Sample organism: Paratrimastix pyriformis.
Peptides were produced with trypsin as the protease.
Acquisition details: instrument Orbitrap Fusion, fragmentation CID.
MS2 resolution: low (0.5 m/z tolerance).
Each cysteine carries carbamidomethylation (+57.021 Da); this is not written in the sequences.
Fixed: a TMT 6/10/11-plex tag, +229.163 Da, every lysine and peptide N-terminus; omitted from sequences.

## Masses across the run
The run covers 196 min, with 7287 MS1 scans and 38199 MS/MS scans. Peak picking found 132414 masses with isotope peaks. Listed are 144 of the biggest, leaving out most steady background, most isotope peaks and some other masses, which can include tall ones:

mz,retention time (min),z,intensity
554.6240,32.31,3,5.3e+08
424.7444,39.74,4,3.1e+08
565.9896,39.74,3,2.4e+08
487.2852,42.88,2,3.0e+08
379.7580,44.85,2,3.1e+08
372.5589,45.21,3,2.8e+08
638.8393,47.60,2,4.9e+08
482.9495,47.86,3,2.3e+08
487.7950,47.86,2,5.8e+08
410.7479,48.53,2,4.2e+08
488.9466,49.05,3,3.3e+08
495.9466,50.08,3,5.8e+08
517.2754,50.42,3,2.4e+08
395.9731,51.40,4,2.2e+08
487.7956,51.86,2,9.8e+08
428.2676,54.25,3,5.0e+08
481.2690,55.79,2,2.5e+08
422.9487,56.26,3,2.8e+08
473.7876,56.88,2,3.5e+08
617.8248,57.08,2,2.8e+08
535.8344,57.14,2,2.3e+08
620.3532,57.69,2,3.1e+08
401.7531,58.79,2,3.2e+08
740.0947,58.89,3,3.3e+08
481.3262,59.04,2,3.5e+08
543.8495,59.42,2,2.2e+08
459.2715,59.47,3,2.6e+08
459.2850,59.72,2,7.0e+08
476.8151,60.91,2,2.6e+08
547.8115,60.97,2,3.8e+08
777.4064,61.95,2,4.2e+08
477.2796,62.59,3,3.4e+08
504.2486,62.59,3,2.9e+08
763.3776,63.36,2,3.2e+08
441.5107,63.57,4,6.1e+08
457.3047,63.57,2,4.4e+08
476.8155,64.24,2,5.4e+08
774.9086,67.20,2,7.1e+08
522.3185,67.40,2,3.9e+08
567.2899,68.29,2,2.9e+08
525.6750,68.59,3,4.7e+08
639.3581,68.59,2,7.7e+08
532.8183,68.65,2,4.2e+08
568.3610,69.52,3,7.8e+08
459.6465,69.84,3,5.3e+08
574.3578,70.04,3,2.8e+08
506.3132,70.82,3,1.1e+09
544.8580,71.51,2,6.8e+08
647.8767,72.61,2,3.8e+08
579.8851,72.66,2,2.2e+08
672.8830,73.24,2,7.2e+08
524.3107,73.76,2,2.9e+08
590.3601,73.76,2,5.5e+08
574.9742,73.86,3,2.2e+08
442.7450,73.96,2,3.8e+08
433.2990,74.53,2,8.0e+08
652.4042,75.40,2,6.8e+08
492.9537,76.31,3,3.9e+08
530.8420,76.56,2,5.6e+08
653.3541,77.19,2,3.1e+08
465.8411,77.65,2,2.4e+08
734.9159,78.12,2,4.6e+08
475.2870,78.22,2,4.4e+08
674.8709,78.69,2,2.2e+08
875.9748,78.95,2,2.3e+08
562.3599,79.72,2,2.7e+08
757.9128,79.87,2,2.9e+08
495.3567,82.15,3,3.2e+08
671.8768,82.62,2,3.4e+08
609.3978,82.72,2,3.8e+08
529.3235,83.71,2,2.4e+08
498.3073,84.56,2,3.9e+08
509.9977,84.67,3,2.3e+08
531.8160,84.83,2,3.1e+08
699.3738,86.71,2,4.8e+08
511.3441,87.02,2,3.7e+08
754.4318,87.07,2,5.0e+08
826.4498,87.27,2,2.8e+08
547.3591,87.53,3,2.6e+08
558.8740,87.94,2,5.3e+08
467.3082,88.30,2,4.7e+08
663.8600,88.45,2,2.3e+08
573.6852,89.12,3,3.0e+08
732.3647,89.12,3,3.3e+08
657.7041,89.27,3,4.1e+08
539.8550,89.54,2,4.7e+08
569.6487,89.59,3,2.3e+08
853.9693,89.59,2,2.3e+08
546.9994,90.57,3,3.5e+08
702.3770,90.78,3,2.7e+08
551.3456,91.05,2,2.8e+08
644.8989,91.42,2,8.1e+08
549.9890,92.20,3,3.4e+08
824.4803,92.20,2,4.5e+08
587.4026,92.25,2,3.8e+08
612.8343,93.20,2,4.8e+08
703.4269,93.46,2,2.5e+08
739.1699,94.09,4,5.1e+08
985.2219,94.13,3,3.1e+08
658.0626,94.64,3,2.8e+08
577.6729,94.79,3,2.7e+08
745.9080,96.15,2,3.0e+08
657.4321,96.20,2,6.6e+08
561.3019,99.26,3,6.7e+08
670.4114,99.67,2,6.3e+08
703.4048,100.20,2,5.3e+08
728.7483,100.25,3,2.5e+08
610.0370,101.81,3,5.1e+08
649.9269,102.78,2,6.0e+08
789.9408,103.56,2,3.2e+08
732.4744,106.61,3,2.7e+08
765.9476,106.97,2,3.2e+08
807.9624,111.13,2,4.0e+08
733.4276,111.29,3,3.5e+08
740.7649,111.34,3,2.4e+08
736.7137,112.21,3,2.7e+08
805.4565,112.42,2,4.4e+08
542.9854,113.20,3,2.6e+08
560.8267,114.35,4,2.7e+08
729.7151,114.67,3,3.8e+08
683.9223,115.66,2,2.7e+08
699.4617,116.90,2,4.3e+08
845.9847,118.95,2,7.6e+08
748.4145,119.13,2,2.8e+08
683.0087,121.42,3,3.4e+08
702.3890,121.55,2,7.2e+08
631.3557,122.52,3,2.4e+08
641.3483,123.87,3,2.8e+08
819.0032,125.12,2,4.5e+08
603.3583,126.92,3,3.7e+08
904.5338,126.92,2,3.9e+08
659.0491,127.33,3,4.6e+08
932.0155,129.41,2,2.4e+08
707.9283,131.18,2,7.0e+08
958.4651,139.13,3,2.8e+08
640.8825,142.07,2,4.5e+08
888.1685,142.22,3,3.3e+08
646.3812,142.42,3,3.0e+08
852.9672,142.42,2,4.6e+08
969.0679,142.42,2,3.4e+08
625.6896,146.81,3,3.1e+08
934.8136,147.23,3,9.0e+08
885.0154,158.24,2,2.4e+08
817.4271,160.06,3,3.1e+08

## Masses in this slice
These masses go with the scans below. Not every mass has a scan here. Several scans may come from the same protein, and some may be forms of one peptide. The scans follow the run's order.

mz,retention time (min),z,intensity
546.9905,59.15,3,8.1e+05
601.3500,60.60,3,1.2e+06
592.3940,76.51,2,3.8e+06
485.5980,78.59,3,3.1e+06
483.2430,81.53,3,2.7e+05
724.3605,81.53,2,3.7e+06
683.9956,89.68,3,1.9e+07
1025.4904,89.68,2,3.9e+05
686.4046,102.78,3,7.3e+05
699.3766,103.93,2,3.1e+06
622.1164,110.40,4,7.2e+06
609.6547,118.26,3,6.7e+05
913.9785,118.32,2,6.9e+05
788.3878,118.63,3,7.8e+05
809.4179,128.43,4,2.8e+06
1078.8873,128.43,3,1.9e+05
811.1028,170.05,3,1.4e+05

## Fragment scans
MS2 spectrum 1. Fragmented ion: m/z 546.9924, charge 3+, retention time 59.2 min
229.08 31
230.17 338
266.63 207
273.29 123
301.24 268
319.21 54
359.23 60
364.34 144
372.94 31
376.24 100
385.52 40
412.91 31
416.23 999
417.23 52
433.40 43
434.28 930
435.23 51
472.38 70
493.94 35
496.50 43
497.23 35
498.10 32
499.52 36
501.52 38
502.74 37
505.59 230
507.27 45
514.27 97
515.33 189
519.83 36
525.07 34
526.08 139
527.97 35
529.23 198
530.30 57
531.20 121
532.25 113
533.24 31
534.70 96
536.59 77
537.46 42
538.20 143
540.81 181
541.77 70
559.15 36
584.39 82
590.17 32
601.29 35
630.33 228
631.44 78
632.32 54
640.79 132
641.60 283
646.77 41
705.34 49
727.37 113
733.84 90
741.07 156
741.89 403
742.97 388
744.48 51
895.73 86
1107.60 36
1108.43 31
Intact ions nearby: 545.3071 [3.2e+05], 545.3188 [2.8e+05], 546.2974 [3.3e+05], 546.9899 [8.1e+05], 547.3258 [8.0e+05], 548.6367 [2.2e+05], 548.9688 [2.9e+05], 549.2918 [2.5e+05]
Leading candidate: ELSAPPAPDRK, probability 90%
Source protein: Saposin B-type domain-containing protein (PAPYR_2129, A0ABQ8UT80)
Ions assigned:
- y1+, 376.24
- y4+, 744.48
- y7++, 505.59
- y8++, 540.81
- y9++, 584.39
- y10++, 640.79
- b2+, 472.38
- b3+, 559.15
- b4+, 630.33
- b5+, 727.37
- b5++, 364.34
- b6++, 412.91
- b9+, 1107.60
- y2-H2O+, 514.27
- y2-NH3+, 515.33
- a3+, 531.20
- y2++ or y5-H2O+++, 266.63
- b4+ isotope, 631.44
- b9+ isotope, 1108.43

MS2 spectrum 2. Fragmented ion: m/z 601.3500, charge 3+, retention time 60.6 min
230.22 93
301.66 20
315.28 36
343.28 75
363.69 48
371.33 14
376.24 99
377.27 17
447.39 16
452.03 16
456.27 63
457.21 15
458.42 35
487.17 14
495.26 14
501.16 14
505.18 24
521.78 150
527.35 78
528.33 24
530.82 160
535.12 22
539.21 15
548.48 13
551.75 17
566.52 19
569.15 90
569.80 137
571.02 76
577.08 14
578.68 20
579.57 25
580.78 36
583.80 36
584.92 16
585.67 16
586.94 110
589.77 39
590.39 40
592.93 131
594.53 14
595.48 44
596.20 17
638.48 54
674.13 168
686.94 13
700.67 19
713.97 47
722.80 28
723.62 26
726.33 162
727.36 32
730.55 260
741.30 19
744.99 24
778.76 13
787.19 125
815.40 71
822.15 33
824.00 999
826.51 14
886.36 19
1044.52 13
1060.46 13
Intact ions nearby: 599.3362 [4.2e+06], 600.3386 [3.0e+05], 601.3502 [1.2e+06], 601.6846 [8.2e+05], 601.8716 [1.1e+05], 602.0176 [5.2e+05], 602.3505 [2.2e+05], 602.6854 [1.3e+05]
Leading candidate: LIAAQCGTRPEK, probability 99%
Source protein: Ubiquitin family protein (PAPYR_4958, A0ABQ8UL45)
Ions assigned:
- y1+, 376.24
- y2+, 505.18
- y9++, 638.48
- y10++, 674.13
- y11++, 730.55
- b1+, 343.28
- b2+, 456.27
- b3+, 527.35
- b5+, 726.33
- b8+, 1044.52
- b11++, 713.97
- a1+, 315.28
- y1+ isotope, 377.27
- b2+ isotope, 457.21
- b3+ isotope, 528.33
- b5+ isotope, 727.36

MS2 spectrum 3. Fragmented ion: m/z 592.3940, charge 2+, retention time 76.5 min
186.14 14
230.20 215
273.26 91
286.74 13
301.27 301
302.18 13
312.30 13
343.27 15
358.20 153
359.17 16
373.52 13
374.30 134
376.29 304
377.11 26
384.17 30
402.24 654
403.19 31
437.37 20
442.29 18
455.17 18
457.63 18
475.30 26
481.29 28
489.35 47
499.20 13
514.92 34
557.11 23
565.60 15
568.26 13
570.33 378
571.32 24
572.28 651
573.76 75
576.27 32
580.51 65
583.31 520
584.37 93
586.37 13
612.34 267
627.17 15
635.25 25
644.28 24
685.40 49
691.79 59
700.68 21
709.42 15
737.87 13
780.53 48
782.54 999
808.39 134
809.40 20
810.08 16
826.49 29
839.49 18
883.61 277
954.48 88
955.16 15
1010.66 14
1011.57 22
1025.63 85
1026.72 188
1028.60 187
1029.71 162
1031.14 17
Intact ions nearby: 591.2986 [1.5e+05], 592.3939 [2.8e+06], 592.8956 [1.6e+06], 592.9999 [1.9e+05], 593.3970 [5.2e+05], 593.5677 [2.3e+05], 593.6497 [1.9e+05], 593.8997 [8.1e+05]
Leading candidate: ATPLPVK, probability 99%
Source protein: non-specific serine/threonine protein kinase (PAPYR_7445, A0ABQ8UD33)
Ions assigned:
- y1+, 376.29
- y2+, 475.30
- y3+, 572.28
- y4+, 685.40
- y5+, 782.54
- y6+, 883.61
- b1+, 301.27
- b2+, 402.24
- b4+, 612.34
- b5+, 709.42
- b6+, 808.39
- y1-H2O+, 358.20
- b2-H2O+, 384.17
- b3-H2O+, 481.29
- a1+, 273.26
- a2+, 374.30
- a6+, 780.53
- parent-H2O++, 583.31
- y1+ isotope, 377.11
- b2+ isotope, 403.19
- b6+ isotope, 809.40

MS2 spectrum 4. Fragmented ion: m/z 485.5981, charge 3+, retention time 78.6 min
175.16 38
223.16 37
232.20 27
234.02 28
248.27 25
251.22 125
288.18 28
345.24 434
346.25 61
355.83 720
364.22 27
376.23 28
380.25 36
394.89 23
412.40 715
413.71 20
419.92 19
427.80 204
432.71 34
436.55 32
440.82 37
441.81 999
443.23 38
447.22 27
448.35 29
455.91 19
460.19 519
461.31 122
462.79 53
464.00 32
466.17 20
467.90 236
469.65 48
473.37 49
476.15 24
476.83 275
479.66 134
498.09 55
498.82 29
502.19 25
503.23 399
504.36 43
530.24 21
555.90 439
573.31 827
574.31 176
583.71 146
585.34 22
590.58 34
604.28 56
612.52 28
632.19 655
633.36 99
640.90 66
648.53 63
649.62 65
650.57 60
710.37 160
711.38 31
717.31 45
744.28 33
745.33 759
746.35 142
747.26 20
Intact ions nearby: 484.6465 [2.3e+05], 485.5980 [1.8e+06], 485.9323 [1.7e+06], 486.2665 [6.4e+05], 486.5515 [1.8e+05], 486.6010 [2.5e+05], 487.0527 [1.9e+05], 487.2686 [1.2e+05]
Leading candidate: SADELHIDLGR, probability 99%
Source protein: non-specific serine/threonine protein kinase (PAPYR_7445, A0ABQ8UD33)
Ions assigned:
- y1+, 175.16
- y2+, 232.20
- y3+, 345.24
- y4+, 460.19
- y5+, 573.31
- y6+, 710.37
- y6++, 355.83
- y7++, 412.40
- y8++, 476.83
- b3+, 503.23
- b4+, 632.19
- b5+, 745.33
- b6++, 441.81
- b8++, 555.90
- b10++, 640.90
- y4-NH3+, 443.23
- y8-H2O++, 467.90
- parent-H2O+++, 479.66
- y4+ isotope, 461.31
- b3+ isotope, 504.36
- y5+ isotope, 574.31
- b4+ isotope, 633.36
- y6+ isotope, 711.38
- b5+ isotope, 746.35

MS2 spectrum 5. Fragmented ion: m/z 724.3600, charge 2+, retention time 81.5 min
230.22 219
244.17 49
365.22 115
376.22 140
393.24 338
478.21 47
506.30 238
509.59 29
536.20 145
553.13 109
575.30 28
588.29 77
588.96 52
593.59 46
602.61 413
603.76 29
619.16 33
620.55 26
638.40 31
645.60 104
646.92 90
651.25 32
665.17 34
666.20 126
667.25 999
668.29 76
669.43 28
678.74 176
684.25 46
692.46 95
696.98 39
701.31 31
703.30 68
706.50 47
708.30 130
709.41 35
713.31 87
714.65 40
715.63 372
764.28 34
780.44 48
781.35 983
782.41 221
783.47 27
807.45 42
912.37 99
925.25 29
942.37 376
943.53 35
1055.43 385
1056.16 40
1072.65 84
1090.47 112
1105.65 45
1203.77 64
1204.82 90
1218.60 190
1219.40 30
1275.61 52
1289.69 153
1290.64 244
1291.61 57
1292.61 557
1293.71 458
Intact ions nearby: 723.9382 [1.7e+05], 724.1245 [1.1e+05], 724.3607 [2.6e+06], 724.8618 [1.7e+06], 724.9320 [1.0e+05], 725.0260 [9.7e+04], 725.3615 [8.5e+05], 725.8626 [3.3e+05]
Leading candidate: YLCDMCK, probability 99%
Source protein: non-specific serine/threonine protein kinase (PAPYR_7445, A0ABQ8UD33)
Ions assigned:
- y1+, 376.22
- y2+, 536.20
- y3+, 667.25
- y5+, 942.37
- y6+, 1055.43
- b1+, 393.24
- b2+, 506.30
- b3+, 666.20
- b4+, 781.35
- b5+, 912.37
- y5-NH3+, 925.25
- a1+, 365.22
- a2+, 478.21
- a3+, 638.40
- parent-H2O++, 715.63
- y3+ isotope, 668.29
- y5+ isotope, 943.53

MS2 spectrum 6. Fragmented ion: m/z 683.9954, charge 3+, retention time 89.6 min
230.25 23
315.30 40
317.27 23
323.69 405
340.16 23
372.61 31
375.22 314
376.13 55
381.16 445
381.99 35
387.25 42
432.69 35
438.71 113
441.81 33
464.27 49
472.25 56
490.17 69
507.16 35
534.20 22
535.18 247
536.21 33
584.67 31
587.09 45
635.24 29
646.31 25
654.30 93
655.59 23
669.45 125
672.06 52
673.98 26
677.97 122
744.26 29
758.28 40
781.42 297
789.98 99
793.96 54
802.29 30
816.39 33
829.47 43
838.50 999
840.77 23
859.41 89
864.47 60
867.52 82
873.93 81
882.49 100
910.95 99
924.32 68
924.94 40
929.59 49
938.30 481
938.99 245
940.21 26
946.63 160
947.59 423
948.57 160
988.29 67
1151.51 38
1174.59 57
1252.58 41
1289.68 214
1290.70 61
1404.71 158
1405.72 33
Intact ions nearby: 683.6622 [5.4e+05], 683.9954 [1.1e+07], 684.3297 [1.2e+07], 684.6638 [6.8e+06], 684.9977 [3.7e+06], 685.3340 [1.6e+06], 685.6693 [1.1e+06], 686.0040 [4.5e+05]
Leading candidate: SFAFVTYEDDRDAER, probability 99%
Source protein: Cyclin fold protein (PAPYR_2924, A0ABQ8URJ7)
Ions assigned:
- y3+, 375.22
- y4+, 490.17
- y5+, 646.31
- y5++, 323.69
- y6++, 381.16
- y7++, 438.71
- y9++, 584.67
- y10++, 635.24
- y12++, 758.28
- y13++, 793.96
- y14++, 867.52
- b1+, 317.27
- b2+, 464.27
- b3+, 535.18
- b5+, 781.42
- b6+, 882.49
- b8+, 1174.59
- b9+, 1289.68
- b10+, 1404.71
- b12++, 838.50
- b13++, 873.93
- b14++, 938.30
- y4-H2O+, 472.25
- y6-NH3+, 744.26
- y9-NH3+, 1151.51
- b6-H2O+, 864.47
- a4+, 654.30
- parent-H2O+++, 677.97
- y3+ isotope, 376.13
- b3+ isotope, 536.21
- b9+ isotope, 1290.70
- b10+ isotope, 1405.72

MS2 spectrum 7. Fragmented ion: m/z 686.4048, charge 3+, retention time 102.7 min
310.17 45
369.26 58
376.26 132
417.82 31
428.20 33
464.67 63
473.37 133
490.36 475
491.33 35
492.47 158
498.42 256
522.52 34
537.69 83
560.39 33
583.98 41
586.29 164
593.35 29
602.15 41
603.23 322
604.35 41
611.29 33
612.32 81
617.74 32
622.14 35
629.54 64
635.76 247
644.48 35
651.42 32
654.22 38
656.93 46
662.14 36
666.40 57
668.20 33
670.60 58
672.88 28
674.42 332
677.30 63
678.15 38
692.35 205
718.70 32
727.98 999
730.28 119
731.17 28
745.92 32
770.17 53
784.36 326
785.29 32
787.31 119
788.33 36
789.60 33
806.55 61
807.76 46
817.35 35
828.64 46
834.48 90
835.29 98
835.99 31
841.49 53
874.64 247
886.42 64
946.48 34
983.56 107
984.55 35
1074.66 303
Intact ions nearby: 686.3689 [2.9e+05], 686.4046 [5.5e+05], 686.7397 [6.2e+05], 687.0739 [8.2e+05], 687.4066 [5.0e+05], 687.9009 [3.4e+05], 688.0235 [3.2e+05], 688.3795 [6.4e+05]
Leading candidate: GTQLTSEQPVLALNK, probability 99%
Source protein: RRP15-like protein (PAPYR_3575, A0ABQ8UQ78)
Ions assigned:
- y1+, 376.26
- y2+, 490.36
- y3+, 603.23
- y4+, 674.42
- y5+, 787.31
- y7+, 983.56
- y7++, 492.47
- y13++, 835.29
- b5+, 730.28
- b6+, 817.35
- b7+, 946.48
- b8+, 1074.66
- b8++, 537.69
- b10++, 635.76
- b11++, 692.35
- b12++, 727.98
- b13++, 784.36
- b4-H2O+, 611.29
- y2-NH3+ or b7++, 473.37
- b9++ or y3-NH3+, 586.29
- y2+ isotope, 491.33
- y3+ isotope, 604.35
- b5+ isotope, 731.17
- y5+ isotope, 788.33
- y7+ isotope, 984.55

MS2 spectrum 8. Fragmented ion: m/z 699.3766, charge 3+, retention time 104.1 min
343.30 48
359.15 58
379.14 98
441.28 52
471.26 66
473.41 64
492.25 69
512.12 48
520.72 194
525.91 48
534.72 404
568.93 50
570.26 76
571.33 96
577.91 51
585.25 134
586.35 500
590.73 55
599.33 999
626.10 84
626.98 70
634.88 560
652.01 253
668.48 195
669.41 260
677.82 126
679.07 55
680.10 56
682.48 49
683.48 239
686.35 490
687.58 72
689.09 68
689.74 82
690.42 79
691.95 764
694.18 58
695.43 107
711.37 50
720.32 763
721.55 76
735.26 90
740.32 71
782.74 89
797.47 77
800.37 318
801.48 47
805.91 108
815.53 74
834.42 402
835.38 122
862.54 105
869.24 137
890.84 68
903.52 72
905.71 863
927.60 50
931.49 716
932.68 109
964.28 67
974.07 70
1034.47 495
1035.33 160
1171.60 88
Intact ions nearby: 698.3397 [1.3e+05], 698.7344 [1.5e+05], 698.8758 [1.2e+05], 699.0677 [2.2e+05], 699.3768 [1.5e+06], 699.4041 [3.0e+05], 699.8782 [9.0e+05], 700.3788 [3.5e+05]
Leading candidate: none found

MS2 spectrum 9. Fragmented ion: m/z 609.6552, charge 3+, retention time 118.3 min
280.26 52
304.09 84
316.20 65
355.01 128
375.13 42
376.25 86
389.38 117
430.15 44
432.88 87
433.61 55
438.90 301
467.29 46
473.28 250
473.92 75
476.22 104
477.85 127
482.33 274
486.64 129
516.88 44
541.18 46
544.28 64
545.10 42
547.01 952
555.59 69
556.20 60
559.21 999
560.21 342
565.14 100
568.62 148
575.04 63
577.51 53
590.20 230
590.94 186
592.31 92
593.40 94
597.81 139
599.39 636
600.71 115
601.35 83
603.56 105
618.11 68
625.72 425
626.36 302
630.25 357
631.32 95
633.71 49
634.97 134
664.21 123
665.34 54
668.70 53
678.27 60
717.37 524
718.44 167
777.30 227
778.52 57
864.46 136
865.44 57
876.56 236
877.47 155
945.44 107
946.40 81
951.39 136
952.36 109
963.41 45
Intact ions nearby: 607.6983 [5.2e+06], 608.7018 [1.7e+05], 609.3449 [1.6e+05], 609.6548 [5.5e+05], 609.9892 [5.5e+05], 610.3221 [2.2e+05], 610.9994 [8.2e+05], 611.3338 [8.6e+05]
Leading candidate: TFGELVSFSAPEGTR, probability 99%
Source protein: Uncharacterized protein (PAPYR_10242, A0ABQ8U6G5)
Ions assigned:
- y5+, 559.21
- y5++, 280.26
- y6+, 630.25
- y7+, 717.37
- y8+, 864.46
- y8++, 432.88
- y9+, 951.39
- y9++, 476.22
- b4+, 664.21
- b5+, 777.30
- b6+, 876.56
- b6++, 438.90
- b7+, 963.41
- b7++, 482.33
- b9++, 599.39
- b10++, 634.97
- y5-H2O+, 541.18
- b7-H2O+, 945.44
- b7-H2O++, 473.28
- b8-H2O++, 547.01
- b10-H2O++, 625.72
- y5+ isotope, 560.21
- y6+ isotope, 631.32
- b4+ isotope, 665.34
- y7+ isotope, 718.44
- y8+ isotope, 865.44
- b6+ isotope, 877.47
- b7-H2O+ isotope, 946.40

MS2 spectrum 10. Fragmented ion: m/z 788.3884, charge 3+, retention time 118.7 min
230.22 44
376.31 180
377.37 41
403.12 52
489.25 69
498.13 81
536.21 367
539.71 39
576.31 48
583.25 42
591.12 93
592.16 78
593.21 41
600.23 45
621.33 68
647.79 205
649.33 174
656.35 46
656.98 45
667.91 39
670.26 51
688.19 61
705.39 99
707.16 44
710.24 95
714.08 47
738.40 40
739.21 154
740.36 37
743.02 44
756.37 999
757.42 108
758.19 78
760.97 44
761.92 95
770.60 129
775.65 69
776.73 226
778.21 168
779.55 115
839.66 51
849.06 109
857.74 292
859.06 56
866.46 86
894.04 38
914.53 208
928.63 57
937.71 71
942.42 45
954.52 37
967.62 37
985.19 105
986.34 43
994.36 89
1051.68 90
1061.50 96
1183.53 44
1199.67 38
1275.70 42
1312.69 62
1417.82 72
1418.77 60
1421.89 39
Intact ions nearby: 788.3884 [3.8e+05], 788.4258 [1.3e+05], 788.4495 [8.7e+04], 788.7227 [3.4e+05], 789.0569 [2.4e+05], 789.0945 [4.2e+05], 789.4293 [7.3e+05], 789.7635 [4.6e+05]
Leading candidate: VYDFDGDGTIDSAELCK, probability 90%
Source protein: Calcineurin B (PAPYR_3529, A0ABQ8UNT1)
Ions assigned:
- y1+, 376.31
- y2+, 536.21
- y3+, 649.33
- y4+, 778.21
- y7+, 1051.68
- b9+, 1199.67
- b9++, 600.23
- b10+, 1312.69
- b10++, 656.98
- b14++, 857.74
- b15++, 914.53
- b16++, 994.36
- y11-H2O++, 710.24
- b9-H2O++, 591.12
- b10-H2O++, 647.79
- b11-H2O++, 705.39
- b14-H2O++, 849.06
- y12-H2O++ or y12-NH3++, 739.21
- y1+ isotope, 377.37

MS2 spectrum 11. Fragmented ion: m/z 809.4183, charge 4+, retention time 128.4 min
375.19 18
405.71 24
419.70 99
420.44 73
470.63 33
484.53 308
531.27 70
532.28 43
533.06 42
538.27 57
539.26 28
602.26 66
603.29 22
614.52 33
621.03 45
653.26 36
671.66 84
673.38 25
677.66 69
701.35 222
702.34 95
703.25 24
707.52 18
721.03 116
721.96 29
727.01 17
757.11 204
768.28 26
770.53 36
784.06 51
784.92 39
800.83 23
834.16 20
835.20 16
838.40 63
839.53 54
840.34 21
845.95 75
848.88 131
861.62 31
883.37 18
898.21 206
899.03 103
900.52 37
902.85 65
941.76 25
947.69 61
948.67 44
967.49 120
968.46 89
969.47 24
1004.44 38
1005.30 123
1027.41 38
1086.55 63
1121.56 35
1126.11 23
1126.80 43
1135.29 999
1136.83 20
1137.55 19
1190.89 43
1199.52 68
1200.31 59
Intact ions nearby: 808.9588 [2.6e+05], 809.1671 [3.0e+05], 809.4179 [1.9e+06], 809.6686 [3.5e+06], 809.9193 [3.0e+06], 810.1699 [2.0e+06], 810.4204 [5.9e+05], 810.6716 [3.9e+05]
Leading candidate: WDAVHEPYNVVENVLKDDDTVYR, probability 99%
Source protein: non-specific serine/threonine protein kinase (PAPYR_7445, A0ABQ8UD33)
Ions assigned:
- y4+, 538.27
- y5+, 653.26
- y6+, 768.28
- y7+, 883.37
- y11++, 784.06
- y12++, 848.88
- y13++, 898.21
- y14++, 947.69
- y15++, 1004.44
- y17+++, 757.11
- b2+, 531.27
- b3+, 602.26
- b4+, 701.35
- b5+, 838.40
- b5++, 419.70
- b6+, 967.49
- b6++, 484.53
- b9++, 671.66
- b10++, 721.03
- b11++, 770.53
- a4+, 673.38
- y4+ isotope, 539.26
- b3+ isotope, 603.29
- b4+ isotope, 702.34
- b6+ isotope, 968.46

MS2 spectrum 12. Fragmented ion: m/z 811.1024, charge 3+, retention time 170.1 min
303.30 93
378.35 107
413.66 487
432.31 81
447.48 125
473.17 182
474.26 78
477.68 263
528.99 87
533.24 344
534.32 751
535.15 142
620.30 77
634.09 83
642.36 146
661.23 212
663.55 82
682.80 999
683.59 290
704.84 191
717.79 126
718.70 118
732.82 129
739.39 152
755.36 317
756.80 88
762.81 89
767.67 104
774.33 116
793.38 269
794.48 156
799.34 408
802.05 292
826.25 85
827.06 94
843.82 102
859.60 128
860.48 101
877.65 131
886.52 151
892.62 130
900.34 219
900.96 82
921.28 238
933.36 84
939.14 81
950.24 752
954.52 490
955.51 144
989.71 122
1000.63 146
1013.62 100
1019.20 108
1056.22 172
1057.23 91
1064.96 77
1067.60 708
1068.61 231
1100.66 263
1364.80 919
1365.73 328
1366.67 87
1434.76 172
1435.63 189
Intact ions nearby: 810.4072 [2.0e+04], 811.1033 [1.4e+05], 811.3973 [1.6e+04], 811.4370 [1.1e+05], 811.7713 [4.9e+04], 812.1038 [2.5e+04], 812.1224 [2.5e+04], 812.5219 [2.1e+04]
Leading candidate: VAELLAQLPDYEDLVTEAGR, probability 99%
Source protein: Dynein heavy chain 2 (PAPYR_7239, A0ABQ8UDH7)
Ions assigned:
- y4+, 432.31
- y5+, 533.24
- y12++, 682.80
- y13++, 739.39
- b4+, 642.36
- b5+, 755.36
- b7+, 954.52
- b8+, 1067.60
- b8++, 534.32
- b13++, 843.82
- b14++, 900.34
- b15++, 950.24
- b16++, 1000.63
- b17++, 1064.96
- b18++, 1100.66
- y16-H2O++, 886.52
- b17-H2O++, 1056.22
- b7+ isotope, 955.51
- b8+ isotope, 1068.61

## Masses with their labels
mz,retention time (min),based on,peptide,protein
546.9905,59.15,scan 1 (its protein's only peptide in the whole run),ELSAPPAPDRK,Saposin B-type domain-containing protein (A0ABQ8UT80) (rests on one peptide)
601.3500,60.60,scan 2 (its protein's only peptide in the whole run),LIAAQCGTRPEK,Ubiquitin family protein (A0ABQ8UL45) (rests on one peptide)
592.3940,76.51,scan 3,ATPLPVK,non-specific serine/threonine protein kinase (A0ABQ8UD33)
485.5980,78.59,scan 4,SADELHIDLGR,non-specific serine/threonine protein kinase (A0ABQ8UD33)
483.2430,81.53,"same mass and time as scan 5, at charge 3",YLCDMCK,non-specific serine/threonine protein kinase (A0ABQ8UD33)
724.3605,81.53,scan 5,YLCDMCK,non-specific serine/threonine protein kinase (A0ABQ8UD33)
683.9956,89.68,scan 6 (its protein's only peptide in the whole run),SFAFVTYEDDRDAER,Cyclin fold protein (A0ABQ8URJ7) (rests on one peptide)
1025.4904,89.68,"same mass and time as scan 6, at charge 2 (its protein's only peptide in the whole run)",SFAFVTYEDDRDAER,Cyclin fold protein (A0ABQ8URJ7) (rests on one peptide)
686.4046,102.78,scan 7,GTQLTSEQPVLALNK,RRP15-like protein (A0ABQ8UQ78)
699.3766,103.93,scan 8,unknown,-
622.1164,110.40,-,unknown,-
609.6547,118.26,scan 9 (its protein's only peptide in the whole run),TFGELVSFSAPEGTR,Uncharacterized protein (A0ABQ8U6G5) (rests on one peptide)
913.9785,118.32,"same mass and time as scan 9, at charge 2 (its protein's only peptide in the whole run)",TFGELVSFSAPEGTR,Uncharacterized protein (A0ABQ8U6G5) (rests on one peptide)
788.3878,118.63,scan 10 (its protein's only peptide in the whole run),VYDFDGDGTIDSAELCK,Calcineurin B (A0ABQ8UNT1) (rests on one peptide)
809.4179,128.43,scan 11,WDAVHEPYNVVENVLKDDDTVYR,non-specific serine/threonine protein kinase (A0ABQ8UD33)
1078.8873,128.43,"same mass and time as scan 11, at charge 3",WDAVHEPYNVVENVLKDDDTVYR,non-specific serine/threonine protein kinase (A0ABQ8UD33)
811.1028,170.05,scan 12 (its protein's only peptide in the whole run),VAELLAQLPDYEDLVTEAGR,Dynein heavy chain 2 (A0ABQ8UDH7) (rests on one peptide)

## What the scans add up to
- Scans 3, 4, 5 and 11: 4 peptides of non-specific serine/threonine protein kinase (PAPYR_7445, A0ABQ8UD33). These scans cover residues 349-359, 474-480, 988-994 and 1004-1026 of its 1125 residues.